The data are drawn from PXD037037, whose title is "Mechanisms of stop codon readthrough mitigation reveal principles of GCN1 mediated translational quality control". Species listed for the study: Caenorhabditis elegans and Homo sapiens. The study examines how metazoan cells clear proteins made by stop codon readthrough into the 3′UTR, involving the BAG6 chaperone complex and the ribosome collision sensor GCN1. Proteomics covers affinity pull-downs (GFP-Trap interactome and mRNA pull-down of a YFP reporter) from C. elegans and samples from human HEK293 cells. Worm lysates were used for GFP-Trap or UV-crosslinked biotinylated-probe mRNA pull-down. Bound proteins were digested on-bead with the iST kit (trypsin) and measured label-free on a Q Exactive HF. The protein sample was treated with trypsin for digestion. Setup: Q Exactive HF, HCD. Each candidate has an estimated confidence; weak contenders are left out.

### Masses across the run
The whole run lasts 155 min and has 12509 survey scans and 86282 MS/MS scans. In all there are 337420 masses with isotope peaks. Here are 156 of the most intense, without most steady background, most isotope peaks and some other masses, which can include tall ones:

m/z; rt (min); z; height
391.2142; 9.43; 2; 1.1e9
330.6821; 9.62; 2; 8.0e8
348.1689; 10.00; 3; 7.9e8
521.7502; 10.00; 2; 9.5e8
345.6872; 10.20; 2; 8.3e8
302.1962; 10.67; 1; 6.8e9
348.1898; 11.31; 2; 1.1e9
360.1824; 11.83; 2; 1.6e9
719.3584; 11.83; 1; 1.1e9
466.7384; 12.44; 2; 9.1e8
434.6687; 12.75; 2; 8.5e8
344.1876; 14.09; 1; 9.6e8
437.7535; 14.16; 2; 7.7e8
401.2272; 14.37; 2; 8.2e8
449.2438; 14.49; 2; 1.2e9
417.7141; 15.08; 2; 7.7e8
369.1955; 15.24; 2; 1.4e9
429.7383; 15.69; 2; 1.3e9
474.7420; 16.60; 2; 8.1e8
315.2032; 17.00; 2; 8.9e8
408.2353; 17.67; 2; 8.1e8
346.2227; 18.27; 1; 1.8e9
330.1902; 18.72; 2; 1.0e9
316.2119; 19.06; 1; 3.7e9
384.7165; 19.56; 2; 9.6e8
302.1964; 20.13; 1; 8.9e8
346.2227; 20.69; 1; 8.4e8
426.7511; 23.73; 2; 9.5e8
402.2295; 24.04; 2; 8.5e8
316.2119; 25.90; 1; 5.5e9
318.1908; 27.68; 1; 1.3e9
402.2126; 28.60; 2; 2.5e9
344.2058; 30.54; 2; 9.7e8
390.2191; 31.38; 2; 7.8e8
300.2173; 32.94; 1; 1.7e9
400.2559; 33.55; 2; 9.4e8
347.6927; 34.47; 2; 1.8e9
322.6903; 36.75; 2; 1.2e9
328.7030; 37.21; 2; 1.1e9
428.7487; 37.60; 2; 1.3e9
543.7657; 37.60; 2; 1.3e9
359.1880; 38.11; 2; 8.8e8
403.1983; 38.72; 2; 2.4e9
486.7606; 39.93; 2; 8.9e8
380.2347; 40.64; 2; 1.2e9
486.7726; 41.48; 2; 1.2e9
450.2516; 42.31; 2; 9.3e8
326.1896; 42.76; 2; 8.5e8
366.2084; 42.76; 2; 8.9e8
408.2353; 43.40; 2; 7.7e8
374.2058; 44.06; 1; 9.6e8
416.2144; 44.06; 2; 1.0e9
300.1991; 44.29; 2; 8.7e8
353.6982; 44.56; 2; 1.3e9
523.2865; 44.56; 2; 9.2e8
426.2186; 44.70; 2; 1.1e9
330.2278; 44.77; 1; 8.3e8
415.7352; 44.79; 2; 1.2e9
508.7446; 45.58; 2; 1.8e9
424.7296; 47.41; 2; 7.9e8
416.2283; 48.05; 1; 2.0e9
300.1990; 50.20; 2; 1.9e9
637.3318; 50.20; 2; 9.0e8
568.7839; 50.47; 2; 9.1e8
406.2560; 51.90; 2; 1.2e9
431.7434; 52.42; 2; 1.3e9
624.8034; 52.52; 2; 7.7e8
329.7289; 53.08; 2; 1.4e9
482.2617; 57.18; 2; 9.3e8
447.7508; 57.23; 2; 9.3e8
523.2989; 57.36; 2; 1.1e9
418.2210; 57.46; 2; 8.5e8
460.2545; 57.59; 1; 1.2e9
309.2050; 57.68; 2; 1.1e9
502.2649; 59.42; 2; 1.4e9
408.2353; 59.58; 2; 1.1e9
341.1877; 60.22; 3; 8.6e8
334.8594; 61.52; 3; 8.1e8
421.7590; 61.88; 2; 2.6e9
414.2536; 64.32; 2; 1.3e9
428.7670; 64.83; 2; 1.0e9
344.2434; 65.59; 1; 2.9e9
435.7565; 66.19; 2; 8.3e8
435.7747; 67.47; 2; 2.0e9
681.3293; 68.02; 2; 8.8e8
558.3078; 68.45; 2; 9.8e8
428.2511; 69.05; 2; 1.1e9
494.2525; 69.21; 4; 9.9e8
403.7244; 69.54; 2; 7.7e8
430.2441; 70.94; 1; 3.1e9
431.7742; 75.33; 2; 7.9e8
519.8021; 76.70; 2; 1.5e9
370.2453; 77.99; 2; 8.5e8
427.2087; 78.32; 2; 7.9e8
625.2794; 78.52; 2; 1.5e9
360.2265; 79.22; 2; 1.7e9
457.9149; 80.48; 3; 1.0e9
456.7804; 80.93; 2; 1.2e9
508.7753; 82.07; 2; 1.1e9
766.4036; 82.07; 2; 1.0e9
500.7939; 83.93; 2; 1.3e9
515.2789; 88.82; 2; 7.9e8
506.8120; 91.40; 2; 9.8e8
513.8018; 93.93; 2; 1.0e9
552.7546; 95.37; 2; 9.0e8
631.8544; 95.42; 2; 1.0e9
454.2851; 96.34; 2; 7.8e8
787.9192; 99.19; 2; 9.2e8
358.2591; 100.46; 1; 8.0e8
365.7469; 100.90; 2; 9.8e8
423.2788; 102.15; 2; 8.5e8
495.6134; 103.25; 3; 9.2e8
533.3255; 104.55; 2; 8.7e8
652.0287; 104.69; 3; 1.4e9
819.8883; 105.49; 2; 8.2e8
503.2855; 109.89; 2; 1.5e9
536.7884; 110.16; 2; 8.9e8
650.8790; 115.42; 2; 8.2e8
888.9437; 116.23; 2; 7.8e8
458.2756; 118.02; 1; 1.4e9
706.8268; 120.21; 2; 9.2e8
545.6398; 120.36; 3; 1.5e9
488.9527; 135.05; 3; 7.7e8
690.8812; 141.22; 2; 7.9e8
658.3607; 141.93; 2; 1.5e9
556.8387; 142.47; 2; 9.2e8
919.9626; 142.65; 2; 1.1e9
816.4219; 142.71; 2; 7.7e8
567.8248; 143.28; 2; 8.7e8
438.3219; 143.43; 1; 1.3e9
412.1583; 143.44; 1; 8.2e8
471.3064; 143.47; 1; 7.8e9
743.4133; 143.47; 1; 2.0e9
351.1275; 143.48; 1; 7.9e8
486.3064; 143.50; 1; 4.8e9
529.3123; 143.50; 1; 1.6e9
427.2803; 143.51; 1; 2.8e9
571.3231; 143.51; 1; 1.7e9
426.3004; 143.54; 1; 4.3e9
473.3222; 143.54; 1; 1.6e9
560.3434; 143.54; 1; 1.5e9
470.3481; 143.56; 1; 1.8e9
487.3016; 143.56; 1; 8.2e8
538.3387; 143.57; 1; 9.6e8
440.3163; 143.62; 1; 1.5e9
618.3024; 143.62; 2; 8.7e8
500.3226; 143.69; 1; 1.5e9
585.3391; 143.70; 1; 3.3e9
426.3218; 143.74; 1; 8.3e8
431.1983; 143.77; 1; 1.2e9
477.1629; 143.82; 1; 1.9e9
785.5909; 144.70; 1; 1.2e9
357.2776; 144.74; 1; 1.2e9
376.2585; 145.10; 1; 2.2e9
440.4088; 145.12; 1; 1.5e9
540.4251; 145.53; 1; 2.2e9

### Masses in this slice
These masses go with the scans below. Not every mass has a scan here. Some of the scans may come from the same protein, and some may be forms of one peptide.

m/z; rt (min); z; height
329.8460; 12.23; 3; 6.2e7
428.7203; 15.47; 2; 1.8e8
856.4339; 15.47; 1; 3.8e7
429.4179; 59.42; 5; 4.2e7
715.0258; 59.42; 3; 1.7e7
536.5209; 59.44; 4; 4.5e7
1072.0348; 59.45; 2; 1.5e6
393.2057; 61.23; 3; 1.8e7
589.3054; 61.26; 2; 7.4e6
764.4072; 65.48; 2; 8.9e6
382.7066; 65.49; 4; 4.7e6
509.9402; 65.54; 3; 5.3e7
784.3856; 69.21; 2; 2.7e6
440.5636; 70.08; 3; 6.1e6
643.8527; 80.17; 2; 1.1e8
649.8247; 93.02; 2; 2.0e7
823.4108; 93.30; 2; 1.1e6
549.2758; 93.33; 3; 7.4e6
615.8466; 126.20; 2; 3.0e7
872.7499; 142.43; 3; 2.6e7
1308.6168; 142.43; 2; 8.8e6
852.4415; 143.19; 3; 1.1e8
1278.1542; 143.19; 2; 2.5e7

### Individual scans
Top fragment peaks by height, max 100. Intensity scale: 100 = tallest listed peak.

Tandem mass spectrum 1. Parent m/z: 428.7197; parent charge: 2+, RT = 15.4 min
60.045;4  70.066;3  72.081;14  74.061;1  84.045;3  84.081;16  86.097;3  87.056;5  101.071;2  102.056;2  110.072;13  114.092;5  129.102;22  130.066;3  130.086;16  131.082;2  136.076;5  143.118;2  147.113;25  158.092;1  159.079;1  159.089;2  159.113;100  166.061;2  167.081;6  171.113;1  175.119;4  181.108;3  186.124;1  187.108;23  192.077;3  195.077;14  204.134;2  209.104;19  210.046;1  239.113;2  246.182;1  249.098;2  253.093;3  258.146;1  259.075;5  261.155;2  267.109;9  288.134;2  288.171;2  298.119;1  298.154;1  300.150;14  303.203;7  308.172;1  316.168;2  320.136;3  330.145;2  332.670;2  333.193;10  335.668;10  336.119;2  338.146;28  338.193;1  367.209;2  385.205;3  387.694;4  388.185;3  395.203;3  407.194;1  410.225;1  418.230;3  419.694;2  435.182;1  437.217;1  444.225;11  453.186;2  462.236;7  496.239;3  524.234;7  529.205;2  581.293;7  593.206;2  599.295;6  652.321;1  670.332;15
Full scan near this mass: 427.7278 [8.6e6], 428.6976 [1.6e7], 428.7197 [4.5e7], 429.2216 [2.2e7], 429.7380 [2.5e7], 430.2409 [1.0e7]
Best candidate: SVAHEWK (99%)
Fragment matches: 60.045 -> a1, 72.081 -> V immonium, 84.045 -> E-H2O immonium, 84.081 -> K-NH3 immonium, 102.056 -> E immonium, 110.072 -> H immonium, 129.102 -> y1-H2O, 130.086 -> y1-NH3, 143.118 -> internal VA-CO, 147.113 -> y1, 159.089 -> W immonium, 159.113 -> a2, 171.113 -> internal VA, 181.108 -> internal AH-CO, 187.108 -> b2, 209.104 -> internal AH, 239.113 -> internal HE-CO, 249.098 -> internal HE-H2O, 258.146 -> b3, 267.109 -> internal HE, 300.150 -> y4 2+, 308.172 -> internal VAH, 316.168 -> y2-NH3, 320.136 -> internal AHE-H2O, 333.193 -> y2, 335.668 -> y5 2+, 338.146 -> internal AHE, 367.209 -> a4, 385.205 -> y6 2+, 395.203 -> b4, 435.182 -> internal HEW-H2O, 437.217 -> internal VAHE, 444.225 -> y3-H2O, 453.186 -> internal HEW, 462.236 -> y3, 599.295 -> y4, 652.321 -> y5-H2O, 670.332 -> y5

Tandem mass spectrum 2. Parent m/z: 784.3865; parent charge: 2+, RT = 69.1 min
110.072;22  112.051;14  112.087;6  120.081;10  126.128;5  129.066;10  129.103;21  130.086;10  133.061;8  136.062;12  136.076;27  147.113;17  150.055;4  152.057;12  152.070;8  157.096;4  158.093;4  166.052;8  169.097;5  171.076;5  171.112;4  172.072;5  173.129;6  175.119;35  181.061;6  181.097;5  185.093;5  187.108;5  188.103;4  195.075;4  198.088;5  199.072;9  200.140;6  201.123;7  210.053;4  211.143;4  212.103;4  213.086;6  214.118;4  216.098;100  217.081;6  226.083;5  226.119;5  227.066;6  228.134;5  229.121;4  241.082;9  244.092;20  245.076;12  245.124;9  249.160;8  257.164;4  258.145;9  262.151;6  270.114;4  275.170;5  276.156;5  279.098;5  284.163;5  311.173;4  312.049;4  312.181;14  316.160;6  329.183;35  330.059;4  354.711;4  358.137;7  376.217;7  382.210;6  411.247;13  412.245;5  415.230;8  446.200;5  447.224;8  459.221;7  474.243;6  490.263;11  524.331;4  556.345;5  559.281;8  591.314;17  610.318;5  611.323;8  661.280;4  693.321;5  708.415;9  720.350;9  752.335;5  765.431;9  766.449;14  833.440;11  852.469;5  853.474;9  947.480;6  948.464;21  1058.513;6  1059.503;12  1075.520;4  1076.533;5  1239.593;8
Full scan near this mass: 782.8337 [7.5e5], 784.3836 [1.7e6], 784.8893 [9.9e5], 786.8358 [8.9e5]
Best candidate: TNLYQN(deam)LETNTQK (95%)
Fragment matches: 129.103 -> y1-H2O, 130.086 -> y1-NH3, 136.076 -> Y immonium, 147.113 -> y1, 188.103 -> a2, 198.088 -> b2-H2O, 199.072 -> b2-NH3, 216.098 -> b2, 257.164 -> y2-H2O, 258.145 -> y2-NH3, 275.170 -> y2, 311.173 -> b3-H2O, 329.183 -> b3, 376.217 -> y3, 474.243 -> b4-H2O, 490.263 -> y4, 591.314 -> y5, 720.350 -> y6, 833.440 -> y7, 948.464 -> y8, 1058.513 -> y9-H2O, 1059.503 -> y9-NH3, 1076.533 -> y9, 1239.593 -> y10

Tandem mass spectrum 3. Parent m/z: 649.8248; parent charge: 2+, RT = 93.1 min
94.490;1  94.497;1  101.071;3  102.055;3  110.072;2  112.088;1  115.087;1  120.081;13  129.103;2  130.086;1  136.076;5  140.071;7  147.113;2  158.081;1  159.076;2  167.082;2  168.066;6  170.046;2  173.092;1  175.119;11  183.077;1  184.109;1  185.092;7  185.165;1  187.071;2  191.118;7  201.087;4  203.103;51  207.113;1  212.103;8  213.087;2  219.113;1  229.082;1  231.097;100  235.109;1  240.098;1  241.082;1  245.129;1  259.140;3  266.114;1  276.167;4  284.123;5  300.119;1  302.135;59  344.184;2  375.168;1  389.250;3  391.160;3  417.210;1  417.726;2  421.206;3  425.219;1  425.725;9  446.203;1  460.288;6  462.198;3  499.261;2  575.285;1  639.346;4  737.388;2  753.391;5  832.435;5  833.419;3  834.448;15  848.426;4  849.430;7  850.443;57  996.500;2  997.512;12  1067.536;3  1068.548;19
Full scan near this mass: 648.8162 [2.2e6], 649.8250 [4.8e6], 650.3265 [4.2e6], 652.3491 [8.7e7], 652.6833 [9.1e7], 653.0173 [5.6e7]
Best candidate: not identified

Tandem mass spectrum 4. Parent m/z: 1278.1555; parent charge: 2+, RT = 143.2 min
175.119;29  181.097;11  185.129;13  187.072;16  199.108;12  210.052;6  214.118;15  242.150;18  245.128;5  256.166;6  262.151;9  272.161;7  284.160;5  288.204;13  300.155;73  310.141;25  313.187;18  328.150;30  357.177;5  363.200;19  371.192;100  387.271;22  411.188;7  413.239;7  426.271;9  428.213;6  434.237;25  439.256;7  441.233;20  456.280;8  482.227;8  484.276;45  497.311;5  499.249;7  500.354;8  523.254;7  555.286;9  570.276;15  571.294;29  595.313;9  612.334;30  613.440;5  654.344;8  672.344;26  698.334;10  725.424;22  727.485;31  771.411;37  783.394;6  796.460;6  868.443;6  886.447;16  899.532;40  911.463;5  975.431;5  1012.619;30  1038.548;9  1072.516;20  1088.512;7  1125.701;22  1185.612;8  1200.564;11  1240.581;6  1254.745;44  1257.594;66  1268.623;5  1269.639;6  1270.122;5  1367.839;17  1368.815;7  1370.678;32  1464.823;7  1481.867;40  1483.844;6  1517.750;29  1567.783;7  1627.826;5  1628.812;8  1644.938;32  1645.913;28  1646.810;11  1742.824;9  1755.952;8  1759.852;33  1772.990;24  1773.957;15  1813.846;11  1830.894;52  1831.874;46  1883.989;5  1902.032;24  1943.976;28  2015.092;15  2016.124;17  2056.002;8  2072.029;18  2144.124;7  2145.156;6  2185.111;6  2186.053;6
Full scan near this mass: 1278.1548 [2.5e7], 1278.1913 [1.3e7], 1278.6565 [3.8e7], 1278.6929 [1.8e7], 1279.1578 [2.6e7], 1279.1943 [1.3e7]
Best candidate: DALALQIANQFIGQWDVTHATSR (99%)
Fragment matches: 175.119 -> y1, 185.129 -> internal AL, 187.072 -> b2, 242.150 -> internal LQ, 245.128 -> y2-NH3, 256.166 -> internal ALA, 262.151 -> y2, 272.161 -> a3, 300.155 -> b3, 313.187 -> internal ALQ, 363.200 -> y3, 371.192 -> b4, 426.271 -> internal LALQ, 434.237 -> y4, 456.280 -> a5, 484.276 -> b5, 571.294 -> y5, 595.313 -> b6-NH3, 612.334 -> b6, 672.344 -> y6, 725.424 -> b7, 771.411 -> y7, 796.460 -> b8, 886.447 -> y8, 1038.548 -> b10, 1072.516 -> y9, 1185.612 -> b11, 1200.564 -> y10, 1240.581 -> y11-NH3, 1257.594 -> y11, 1269.639 -> parent-NH3 2+, 1370.678 -> y12, 1517.750 -> y13, 1742.824 -> y15-NH3, 1759.852 -> y15, 1813.846 -> y16-NH3, 1830.894 -> y16, 1883.989 -> b17, 1943.976 -> y17, 2072.029 -> y18, 2185.111 -> y19

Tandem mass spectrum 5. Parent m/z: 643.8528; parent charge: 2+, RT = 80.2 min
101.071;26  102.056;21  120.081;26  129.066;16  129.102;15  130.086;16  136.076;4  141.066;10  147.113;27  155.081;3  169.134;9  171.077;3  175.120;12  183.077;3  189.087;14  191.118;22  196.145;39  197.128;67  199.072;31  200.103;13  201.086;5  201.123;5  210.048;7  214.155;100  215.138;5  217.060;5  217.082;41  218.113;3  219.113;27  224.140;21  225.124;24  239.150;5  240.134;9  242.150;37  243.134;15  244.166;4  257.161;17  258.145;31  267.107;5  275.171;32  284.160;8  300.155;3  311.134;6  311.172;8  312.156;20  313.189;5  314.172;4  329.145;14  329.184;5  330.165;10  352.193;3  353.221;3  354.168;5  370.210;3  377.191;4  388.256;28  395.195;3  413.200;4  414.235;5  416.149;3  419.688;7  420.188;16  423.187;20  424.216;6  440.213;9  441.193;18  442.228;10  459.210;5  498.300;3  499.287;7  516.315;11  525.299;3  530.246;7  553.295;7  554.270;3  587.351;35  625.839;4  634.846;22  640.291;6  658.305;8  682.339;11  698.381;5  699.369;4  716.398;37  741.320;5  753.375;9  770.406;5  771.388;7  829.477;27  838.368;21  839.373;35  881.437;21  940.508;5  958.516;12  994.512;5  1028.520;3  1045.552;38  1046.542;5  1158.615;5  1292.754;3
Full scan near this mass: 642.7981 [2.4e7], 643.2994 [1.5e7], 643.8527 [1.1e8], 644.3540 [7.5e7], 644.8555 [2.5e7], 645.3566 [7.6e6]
Best candidate: QLSELEAQIQK (99%)
Fragment matches: 101.071 -> a1, 102.056 -> E immonium, 129.102 -> y1-H2O, 130.086 -> y1-NH3, 147.113 -> y1, 183.077 -> internal EA-H2O, 189.087 -> internal SE-CO, 199.072 -> internal SE-H2O, 200.103 -> internal AQ, 201.086 -> internal EA, 201.123 -> internal LS, 214.155 -> a2, 215.138 -> internal EL-CO, 217.082 -> internal SE, 224.140 -> b2-H2O, 225.124 -> b2-NH3, 242.150 -> b2, 243.134 -> internal EL, 257.161 -> y2-H2O, 258.145 -> y2-NH3, 275.171 -> y2, 311.134 -> internal EAQ-H2O, 311.172 -> b3-H2O, 312.156 -> b3-NH3, 313.189 -> internal AQI, 314.172 -> internal LEA, 329.145 -> internal EAQ, 329.184 -> b3, 330.165 -> internal LSE, 370.210 -> internal QIQ, 388.256 -> y3, 440.213 -> b4-H2O, 441.193 -> b4-NH3, 442.228 -> internal LEAQ, 459.210 -> internal SELE, 498.300 -> y4-H2O, 499.287 -> y4-NH3, 516.315 -> y4, 553.295 -> b5-H2O, 587.351 -> y5, 634.846 -> parent-H2O 2+, 682.339 -> b6-H2O, 698.381 -> y6-H2O, 699.369 -> y6-NH3, 716.398 -> y6, 753.375 -> b7-H2O, 771.388 -> b7, 829.477 -> y7, 881.437 -> b8-H2O, 940.508 -> y8-H2O, 958.516 -> y8, 994.512 -> b9-H2O, 1028.520 -> y9-NH3, 1045.552 -> y9

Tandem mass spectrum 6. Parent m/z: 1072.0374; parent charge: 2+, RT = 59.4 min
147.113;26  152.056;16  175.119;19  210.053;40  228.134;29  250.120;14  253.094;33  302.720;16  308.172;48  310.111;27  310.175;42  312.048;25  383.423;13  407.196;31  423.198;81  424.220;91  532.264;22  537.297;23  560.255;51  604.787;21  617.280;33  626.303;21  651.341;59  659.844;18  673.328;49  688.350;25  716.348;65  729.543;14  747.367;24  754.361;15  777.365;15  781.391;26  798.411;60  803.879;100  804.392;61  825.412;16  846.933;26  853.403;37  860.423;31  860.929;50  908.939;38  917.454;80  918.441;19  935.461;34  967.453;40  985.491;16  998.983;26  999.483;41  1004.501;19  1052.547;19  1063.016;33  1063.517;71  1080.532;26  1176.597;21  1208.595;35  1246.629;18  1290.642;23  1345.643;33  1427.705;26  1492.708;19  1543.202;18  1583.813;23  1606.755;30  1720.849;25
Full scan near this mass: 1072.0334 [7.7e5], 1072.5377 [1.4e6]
Best candidate: IGHDHGVHNLQHFNINYK (99%)
Fragment matches: 147.113 -> y1, 228.134 -> internal NL, 253.094 -> internal HD, 308.172 -> b3, 310.111 -> internal GHD, 310.175 -> y2, 407.196 -> y3-NH3, 423.198 -> b4, 424.220 -> y3, 532.264 -> b10-NH3 2+, 537.297 -> y4, 560.255 -> b5, 617.280 -> b6, 651.341 -> y5, 673.328 -> b12 2+, 688.350 -> a7, 716.348 -> b7, 781.391 -> y6-NH3, 798.411 -> y6, 803.879 -> b14 2+, 825.412 -> a8, 853.403 -> b8, 860.423 -> b15 2+, 860.929 -> y14 2+, 908.939 -> b16-NH3 2+, 917.454 -> b16 2+, 918.441 -> y15 2+, 935.461 -> y7, 967.453 -> b9, 998.983 -> b17 2+, 999.483 -> b17 2+ 13C, 1063.016 -> parent-H2O 2+, 1063.517 -> y8, 1080.532 -> b10, 1176.597 -> y9, 1208.595 -> b11, 1290.642 -> y10, 1345.643 -> b12, 1427.705 -> y11, 1492.708 -> b13, 1583.813 -> y13, 1606.755 -> b14, 1720.849 -> y14

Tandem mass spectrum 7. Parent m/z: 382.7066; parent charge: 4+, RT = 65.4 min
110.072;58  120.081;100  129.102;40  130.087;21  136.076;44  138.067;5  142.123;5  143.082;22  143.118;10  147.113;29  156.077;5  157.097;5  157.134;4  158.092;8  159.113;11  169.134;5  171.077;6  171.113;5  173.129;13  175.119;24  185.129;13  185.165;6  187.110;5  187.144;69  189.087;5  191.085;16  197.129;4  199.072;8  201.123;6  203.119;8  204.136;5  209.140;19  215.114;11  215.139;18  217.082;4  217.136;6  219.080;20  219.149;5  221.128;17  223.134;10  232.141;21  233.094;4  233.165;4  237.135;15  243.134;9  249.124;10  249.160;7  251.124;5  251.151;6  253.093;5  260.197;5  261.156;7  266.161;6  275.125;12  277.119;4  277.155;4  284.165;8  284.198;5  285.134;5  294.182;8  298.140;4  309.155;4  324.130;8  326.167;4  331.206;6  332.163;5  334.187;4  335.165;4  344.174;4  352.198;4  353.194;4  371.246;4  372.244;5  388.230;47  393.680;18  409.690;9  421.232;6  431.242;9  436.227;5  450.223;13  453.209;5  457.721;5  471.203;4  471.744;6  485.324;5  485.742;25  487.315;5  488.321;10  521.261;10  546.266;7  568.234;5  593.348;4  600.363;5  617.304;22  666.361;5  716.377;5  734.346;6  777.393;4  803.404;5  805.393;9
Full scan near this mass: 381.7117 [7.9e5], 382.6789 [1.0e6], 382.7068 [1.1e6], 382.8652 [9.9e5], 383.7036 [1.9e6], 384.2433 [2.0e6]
Best candidate: HVYDRDLAAVGVGR (99%)
Fragment matches: 110.072 -> H immonium, 136.076 -> Y immonium, 158.092 -> y1-NH3, 175.119 -> y1, 209.140 -> a2, 215.114 -> y2-NH3, 232.141 -> y2, 237.135 -> b2, 331.206 -> y3, 388.230 -> y4, 393.680 -> b6 2+, 450.223 -> b7 2+, 485.742 -> b8 2+, 521.261 -> b9 2+
Probable second peptide in the scan: TIESVADHFK [z=3] - 147.113 -> y1, 215.139 -> b2, 294.182 -> y2, 431.242 -> y3, 546.266 -> y4, 617.304 -> y5, 716.377 -> y6, 803.404 -> y7

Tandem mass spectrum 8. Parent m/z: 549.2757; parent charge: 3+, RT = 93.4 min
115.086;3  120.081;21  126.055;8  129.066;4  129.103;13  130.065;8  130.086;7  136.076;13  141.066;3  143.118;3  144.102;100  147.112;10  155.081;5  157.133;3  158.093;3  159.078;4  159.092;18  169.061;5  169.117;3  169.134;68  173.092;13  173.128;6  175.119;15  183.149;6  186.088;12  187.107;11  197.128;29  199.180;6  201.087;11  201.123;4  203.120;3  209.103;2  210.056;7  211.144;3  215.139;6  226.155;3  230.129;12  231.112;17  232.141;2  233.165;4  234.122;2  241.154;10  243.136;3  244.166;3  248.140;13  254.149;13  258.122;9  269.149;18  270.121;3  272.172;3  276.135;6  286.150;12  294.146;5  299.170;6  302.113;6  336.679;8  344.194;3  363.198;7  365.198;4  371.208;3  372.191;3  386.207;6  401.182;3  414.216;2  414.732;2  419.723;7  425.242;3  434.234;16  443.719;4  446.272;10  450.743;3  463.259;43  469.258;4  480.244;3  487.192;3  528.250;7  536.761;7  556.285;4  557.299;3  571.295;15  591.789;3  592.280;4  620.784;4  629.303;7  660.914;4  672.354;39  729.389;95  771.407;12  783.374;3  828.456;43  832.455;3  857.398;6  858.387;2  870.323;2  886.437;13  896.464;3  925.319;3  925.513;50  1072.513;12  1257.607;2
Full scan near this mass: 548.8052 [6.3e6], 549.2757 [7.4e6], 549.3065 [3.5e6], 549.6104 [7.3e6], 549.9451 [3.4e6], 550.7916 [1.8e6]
Against scan 4, this peptide measures about 909.49 Da lighter. Shared peaks include that scan's y3, y4, y5, y6, y7, y8, y9 and y11.
Best candidate: QFIGQWDVTHATSR (99%)
Fragment matches: 120.081 -> F immonium, 158.093 -> y1-NH3, 159.092 -> W immonium, 175.119 -> y1, 248.140 -> a2, 258.122 -> b2-H2O, 276.135 -> b2, 286.150 -> y5 2+, 299.170 -> internal IGQ, 336.679 -> y6 2+, 363.198 -> y3, 371.208 -> b3-H2O, 372.191 -> b3-NH3, 386.207 -> y7 2+, 401.182 -> internal WDV, 434.234 -> y4, 443.719 -> y8 2+, 487.192 -> internal GQWD, 528.250 -> y9-NH3 2+, 536.761 -> y9 2+, 556.285 -> b5-H2O, 571.295 -> y5, 591.789 -> y10-H2O 2+, 592.280 -> y10-NH3 2+, 620.784 -> y11-NH3 2+, 629.303 -> y11 2+, 672.354 -> y6, 771.407 -> y7, 857.398 -> b7-H2O, 858.387 -> b7-NH3, 886.437 -> y8, 1072.513 -> y9, 1257.607 -> y11

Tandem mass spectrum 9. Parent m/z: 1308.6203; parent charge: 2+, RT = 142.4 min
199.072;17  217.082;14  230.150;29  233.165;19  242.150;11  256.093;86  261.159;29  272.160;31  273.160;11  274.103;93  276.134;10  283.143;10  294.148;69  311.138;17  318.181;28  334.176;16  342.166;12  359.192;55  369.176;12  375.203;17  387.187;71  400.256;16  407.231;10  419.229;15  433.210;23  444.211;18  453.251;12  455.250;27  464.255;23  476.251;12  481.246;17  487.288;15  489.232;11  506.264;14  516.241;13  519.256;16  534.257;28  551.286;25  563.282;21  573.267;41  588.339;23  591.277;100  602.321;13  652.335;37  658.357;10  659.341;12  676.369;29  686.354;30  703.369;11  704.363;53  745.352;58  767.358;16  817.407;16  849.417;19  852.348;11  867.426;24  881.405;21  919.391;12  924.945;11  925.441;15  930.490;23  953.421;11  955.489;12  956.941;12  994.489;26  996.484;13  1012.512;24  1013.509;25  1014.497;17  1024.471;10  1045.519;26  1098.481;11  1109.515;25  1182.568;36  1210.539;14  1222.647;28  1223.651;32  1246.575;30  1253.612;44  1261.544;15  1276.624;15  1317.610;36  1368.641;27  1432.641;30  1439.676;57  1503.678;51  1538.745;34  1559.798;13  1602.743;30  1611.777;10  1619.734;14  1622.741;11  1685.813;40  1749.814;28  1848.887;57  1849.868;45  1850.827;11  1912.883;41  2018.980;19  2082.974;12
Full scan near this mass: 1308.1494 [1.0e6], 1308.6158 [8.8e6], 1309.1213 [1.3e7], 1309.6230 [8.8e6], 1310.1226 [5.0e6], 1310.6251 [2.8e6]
Best candidate: DTGLFGIYFVADAHDLNDTSGIM(ox)K (99%)
Fragment matches: 199.072 -> b2-H2O, 217.082 -> b2, 230.150 -> y2-CH4SO, 233.165 -> internal LF-CO, 256.093 -> b3-H2O, 261.159 -> internal LF, 272.160 -> internal TGL, 274.103 -> b3, 283.143 -> internal YF-CO, 294.148 -> y2, 311.138 -> internal YF, 318.181 -> internal GLF, 334.176 -> internal GIY, 359.192 -> a4, 369.176 -> b4-H2O, 375.203 -> internal GLFG, 387.187 -> b4, 400.256 -> y4-CH4SO, 407.231 -> y3, 419.229 -> internal TGLF, 433.210 -> internal FVAD, 444.211 -> internal LNDT, 464.255 -> y4, 481.246 -> internal FGIY, 487.288 -> y5-CH4SO, 506.264 -> a5, 516.241 -> b5-H2O, 534.257 -> b5, 551.286 -> y5, 563.282 -> a6, 573.267 -> b6-H2O, 588.339 -> y6-CH4SO, 591.277 -> b6, 652.335 -> y6, 676.369 -> a7, 686.354 -> b7-H2O, 704.363 -> b7, 767.358 -> y7, 817.407 -> y8-CH4SO, 849.417 -> b8-H2O, 867.426 -> b8, 881.405 -> y8, 924.945 -> y17-CH4SO 2+, 925.441 -> b17 2+, 930.490 -> y9-CH4SO, 956.941 -> y17 2+, 994.489 -> y9, 996.484 -> b9-H2O, 1014.497 -> b9, 1024.471 -> b19-H2O 2+, 1045.519 -> y10-CH4SO, 1109.515 -> y10, 1182.568 -> y11-CH4SO, 1246.575 -> y11, 1253.612 -> y12-CH4SO, 1276.624 -> parent-CH4SO 2+, 1317.610 -> y12, 1368.641 -> y13-CH4SO, 1432.641 -> y13, 1439.676 -> y14-CH4SO, 1503.678 -> y14, 1538.745 -> y15-CH4SO, 1602.743 -> y15, 1622.741 -> b15, 1685.813 -> y16-CH4SO, 1749.814 -> y16, 1848.887 -> y17-CH4SO, 1849.868 -> b17, 1912.883 -> y17, 2018.980 -> y19-CH4SO, 2082.974 -> y19

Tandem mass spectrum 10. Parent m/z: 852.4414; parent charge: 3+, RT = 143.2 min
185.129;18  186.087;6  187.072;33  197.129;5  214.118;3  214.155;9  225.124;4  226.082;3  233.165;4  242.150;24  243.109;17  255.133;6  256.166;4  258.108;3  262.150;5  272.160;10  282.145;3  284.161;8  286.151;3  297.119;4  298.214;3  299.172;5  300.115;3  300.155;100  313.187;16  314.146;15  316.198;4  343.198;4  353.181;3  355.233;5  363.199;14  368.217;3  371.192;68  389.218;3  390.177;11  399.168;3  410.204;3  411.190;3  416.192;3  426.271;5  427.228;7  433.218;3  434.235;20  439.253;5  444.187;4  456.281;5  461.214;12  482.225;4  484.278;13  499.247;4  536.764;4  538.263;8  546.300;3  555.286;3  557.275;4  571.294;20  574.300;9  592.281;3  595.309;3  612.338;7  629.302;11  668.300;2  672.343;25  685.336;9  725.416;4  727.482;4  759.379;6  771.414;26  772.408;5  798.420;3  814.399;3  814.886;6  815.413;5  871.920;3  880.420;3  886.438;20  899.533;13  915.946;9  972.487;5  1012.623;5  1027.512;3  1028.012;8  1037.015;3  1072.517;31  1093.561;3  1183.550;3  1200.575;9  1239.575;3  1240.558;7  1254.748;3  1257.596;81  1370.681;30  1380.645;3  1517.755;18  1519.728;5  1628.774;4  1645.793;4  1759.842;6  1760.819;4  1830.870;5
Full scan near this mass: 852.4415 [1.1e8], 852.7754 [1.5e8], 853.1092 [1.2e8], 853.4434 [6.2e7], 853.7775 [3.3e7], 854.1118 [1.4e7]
Same neutral mass as scan 4, at another charge and at about the same time. Shared peaks include scan 4's y7, y8, y9, y10, y11, y12, y13 and y15.
Best candidate: DALALQIANQFIGQWDVTHATSR (99%)
Fragment matches: 185.129 -> internal AL, 186.087 -> internal AN, 187.072 -> b2, 214.155 -> internal LQ-CO, 242.150 -> internal LQ, 243.109 -> internal NQ, 256.166 -> internal ALA, 262.150 -> y2, 272.160 -> a3, 282.145 -> b3-H2O, 286.151 -> y5 2+, 298.214 -> internal LAL, 299.172 -> internal IAN, 300.155 -> b3, 313.187 -> internal ALQ, 314.146 -> internal ANQ, 343.198 -> a4, 353.181 -> b4-H2O, 355.233 -> internal LQI, 363.199 -> y3, 371.192 -> b4, 389.218 -> internal QFI, 390.177 -> internal NQF, 426.271 -> internal LALQ, 427.228 -> internal QIAN, 434.235 -> y4, 456.281 -> a5, 461.214 -> internal ANQF, 484.278 -> b5, 536.764 -> y9 2+, 571.294 -> y5, 592.281 -> y10-NH3 2+, 595.309 -> b6-NH3, 612.338 -> b6, 629.302 -> y11 2+, 672.343 -> y6, 725.416 -> b7, 759.379 -> y13 2+, 771.414 -> y7, 814.399 -> y14-H2O 2+, 814.886 -> y14-NH3 2+, 871.920 -> y15-NH3 2+, 880.420 -> y15 2+, 886.438 -> y8, 915.946 -> y16 2+, 972.487 -> y17 2+, 1027.512 -> y18-H2O 2+, 1028.012 -> y18-NH3 2+, 1072.517 -> y9, 1183.550 -> y10-NH3, 1200.575 -> y10, 1239.575 -> y11-H2O, 1257.596 -> y11, 1370.681 -> y12, 1517.755 -> y13, 1628.774 -> y14-NH3, 1645.793 -> y14, 1759.842 -> y15

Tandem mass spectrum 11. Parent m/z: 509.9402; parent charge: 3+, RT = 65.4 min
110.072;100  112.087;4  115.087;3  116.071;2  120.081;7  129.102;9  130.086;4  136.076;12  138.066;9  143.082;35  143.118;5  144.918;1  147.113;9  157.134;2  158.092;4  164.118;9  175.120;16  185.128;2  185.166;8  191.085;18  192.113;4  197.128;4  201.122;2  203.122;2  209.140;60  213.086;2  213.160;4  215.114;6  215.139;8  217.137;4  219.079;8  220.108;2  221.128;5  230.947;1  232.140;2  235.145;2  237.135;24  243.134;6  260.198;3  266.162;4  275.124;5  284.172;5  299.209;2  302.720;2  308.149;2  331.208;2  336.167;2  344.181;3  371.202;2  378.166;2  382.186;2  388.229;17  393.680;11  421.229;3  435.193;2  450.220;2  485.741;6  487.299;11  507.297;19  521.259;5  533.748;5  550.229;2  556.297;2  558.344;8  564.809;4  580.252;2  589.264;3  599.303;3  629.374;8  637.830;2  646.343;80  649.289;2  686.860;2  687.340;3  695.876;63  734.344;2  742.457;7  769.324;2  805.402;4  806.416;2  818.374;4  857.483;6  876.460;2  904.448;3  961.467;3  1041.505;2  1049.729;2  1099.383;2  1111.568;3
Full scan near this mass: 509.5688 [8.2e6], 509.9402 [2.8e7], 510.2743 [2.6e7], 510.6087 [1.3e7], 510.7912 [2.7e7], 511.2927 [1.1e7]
Same neutral mass as scan 7, at another charge and at about the same time. The peaks in common include scan 7's b6 2+, b7 2+, b8 2+, b9 2+, y1, y2, y3 and y4.
Best candidate: HVYDRDLAAVGVGR (99%)
Fragment matches: 110.072 -> H immonium, 112.087 -> R-NH3 immonium, 115.087 -> internal AA-CO, 136.076 -> Y immonium, 143.082 -> internal AA, 157.134 -> internal LA-CO, 158.092 -> y1-NH3, 175.120 -> y1, 185.128 -> internal LA, 209.140 -> a2, 215.114 -> y2-NH3, 232.140 -> y2, 237.135 -> b2, 331.208 -> y3, 336.167 -> b5 2+, 371.202 -> y4-NH3, 378.166 -> internal VYD, 382.186 -> b3-H2O, 388.229 -> y4, 393.680 -> b6 2+, 450.220 -> b7 2+, 485.741 -> b8 2+, 487.299 -> y5, 507.297 -> y10 2+, 521.259 -> b9 2+, 550.229 -> internal YDRD, 556.297 -> y11-NH3 2+, 564.809 -> y11 2+, 599.303 -> b11 2+, 629.374 -> y7, 637.830 -> y12-NH3 2+, 646.343 -> y12 2+, 695.876 -> y13 2+, 742.457 -> y8, 769.324 -> b6-NH3, 857.483 -> y9, 1041.505 -> b9

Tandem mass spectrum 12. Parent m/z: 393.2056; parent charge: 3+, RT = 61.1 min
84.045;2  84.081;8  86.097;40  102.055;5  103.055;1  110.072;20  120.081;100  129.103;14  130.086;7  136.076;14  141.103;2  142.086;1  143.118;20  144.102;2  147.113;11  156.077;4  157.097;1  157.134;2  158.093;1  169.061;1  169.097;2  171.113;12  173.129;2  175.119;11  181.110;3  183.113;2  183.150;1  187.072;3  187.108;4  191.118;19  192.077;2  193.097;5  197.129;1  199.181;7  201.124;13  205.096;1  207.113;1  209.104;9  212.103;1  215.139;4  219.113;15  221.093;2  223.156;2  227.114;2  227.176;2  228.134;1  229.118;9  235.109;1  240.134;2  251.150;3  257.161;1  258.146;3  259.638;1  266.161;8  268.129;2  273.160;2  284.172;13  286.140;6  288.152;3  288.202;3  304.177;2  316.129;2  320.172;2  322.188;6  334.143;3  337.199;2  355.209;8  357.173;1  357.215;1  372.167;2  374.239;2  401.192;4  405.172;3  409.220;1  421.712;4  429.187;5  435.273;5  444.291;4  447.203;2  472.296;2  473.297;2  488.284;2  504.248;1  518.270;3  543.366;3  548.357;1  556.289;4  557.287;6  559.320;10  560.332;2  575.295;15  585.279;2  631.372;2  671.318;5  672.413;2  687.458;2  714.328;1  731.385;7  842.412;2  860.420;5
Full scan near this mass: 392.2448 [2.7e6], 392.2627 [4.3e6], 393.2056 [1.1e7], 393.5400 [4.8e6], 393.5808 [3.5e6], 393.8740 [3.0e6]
Best candidate: FAVEGVGYAHK (99%)
Fragment matches: 84.045 -> E-H2O immonium, 84.081 -> K-NH3 immonium, 102.055 -> E immonium, 110.072 -> H immonium, 120.081 -> F immonium, 129.103 -> y1-H2O, 130.086 -> y1-NH3, 136.076 -> Y immonium, 143.118 -> internal AV-CO, 147.113 -> y1, 157.097 -> internal GV, 169.061 -> internal EG-H2O, 171.113 -> internal AV, 181.110 -> internal AH-CO, 187.072 -> internal EG, 191.118 -> a2, 193.097 -> internal GY-CO, 201.124 -> internal VE-CO, 207.113 -> internal YA-CO, 209.104 -> internal AH, 219.113 -> b2, 221.093 -> internal GY, 229.118 -> internal VE, 235.109 -> internal YA, 259.638 -> y4 2+, 266.161 -> y2-H2O, 268.129 -> internal VEG-H2O, 284.172 -> y2, 286.140 -> internal VEG, 288.152 -> y5 2+, 337.199 -> y3-H2O, 355.209 -> y3, 372.167 -> internal YAH, 421.712 -> y8-H2O 2+, 429.187 -> internal GYAH, 504.248 -> b5, 518.270 -> y4, 575.295 -> y5, 731.385 -> y7, 842.412 -> y8-H2O, 860.420 -> y8

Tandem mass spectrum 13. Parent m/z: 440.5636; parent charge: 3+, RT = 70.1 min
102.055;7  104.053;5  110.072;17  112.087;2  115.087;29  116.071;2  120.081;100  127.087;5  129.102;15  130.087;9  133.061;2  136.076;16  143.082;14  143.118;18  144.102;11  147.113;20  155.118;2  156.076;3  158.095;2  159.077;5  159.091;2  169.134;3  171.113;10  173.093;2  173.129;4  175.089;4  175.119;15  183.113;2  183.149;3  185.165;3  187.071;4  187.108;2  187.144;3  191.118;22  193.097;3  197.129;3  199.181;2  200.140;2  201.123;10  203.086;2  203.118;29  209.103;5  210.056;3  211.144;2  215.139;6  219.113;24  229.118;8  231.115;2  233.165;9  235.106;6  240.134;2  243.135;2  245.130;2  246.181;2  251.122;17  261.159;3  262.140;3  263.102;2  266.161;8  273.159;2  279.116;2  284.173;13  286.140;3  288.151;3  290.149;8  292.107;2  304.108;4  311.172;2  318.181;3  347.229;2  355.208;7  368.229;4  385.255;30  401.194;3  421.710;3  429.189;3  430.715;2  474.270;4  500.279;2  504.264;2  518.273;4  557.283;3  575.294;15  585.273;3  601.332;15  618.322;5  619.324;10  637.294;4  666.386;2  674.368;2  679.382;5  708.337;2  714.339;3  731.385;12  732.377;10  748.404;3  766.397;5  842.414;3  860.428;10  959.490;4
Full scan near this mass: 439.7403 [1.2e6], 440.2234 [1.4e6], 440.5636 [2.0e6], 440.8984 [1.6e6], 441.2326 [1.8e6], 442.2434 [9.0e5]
Compared with scan 12, this peptide measures about 142.07 Da heavier. The peaks in common include that scan's y1, y2, y3, y4, y5, y5 2+, y7 and y8.
Best candidate: AAFAVEGVGYAHK (99%)
Fragment matches: 102.055 -> E immonium, 110.072 -> H immonium, 115.087 -> a2, 120.081 -> F immonium, 129.102 -> y1-H2O, 130.087 -> y1-NH3, 136.076 -> Y immonium, 143.082 -> b2, 143.118 -> internal AV-CO, 147.113 -> y1, 159.077 -> internal EG-CO, 171.113 -> internal AV, 187.071 -> internal EG, 191.118 -> internal AF-CO, 201.123 -> internal VE-CO, 209.103 -> internal AH, 219.113 -> internal AF, 229.118 -> internal VE, 235.106 -> internal YA, 251.122 -> y4-NH3 2+, 266.161 -> y2-H2O, 284.173 -> y2, 286.140 -> internal VEG, 288.151 -> y5 2+, 290.149 -> b3, 318.181 -> internal FAV, 355.208 -> y3, 421.710 -> y8-H2O 2+, 429.189 -> internal GYAH, 430.715 -> y8 2+, 518.273 -> y4, 575.294 -> y5, 674.368 -> y6, 731.385 -> y7, 842.414 -> y8-H2O, 860.428 -> y8, 959.490 -> y9

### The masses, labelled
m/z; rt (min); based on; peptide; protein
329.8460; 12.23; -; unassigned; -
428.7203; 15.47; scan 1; SVAHEWK; ucr-1
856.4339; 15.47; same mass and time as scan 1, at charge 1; SVAHEWK; ucr-1
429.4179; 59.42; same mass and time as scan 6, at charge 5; IGHDHGVHNLQHFNINYK; ucr-1
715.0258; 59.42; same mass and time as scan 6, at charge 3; IGHDHGVHNLQHFNINYK; ucr-1
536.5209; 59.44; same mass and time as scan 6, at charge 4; IGHDHGVHNLQHFNINYK; ucr-1
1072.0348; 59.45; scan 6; IGHDHGVHNLQHFNINYK; ucr-1
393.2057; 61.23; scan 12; FAVEGVGYAHK; ucr-1
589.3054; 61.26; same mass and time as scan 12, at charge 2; FAVEGVGYAHK; ucr-1
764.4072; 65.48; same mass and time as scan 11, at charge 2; HVYDRDLAAVGVGR; ucr-1
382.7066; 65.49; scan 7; HVYDRDLAAVGVGR; ucr-1
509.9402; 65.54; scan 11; HVYDRDLAAVGVGR; ucr-1
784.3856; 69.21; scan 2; TNLYQN(deam)LETNTQK; ucr-1
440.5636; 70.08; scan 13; AAFAVEGVGYAHK; ucr-1
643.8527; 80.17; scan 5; QLSELEAQIQK; ucr-1
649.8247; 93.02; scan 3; unassigned; -
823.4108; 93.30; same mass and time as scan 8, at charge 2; QFIGQWDVTHATSR; ucr-1
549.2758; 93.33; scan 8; QFIGQWDVTHATSR; ucr-1
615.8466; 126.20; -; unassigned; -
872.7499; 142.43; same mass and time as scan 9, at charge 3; DTGLFGIYFVADAHDLNDTSGIM(ox)K; ucr-1
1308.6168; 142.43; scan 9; DTGLFGIYFVADAHDLNDTSGIM(ox)K; ucr-1
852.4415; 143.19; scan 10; DALALQIANQFIGQWDVTHATSR; ucr-1
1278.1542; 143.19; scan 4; DALALQIANQFIGQWDVTHATSR; ucr-1

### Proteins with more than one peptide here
- Scans 1, 2, 4, 5, 6, 7, 8, 9, 10, 11, 12 and 13: 10 peptides of Cytochrome b-c1 complex subunit 1, mitochondrial (ucr-1, P98080). These scans cover residues 275-310, 320-368, 388-400, 416-426 and 439-452 of its 471 residues.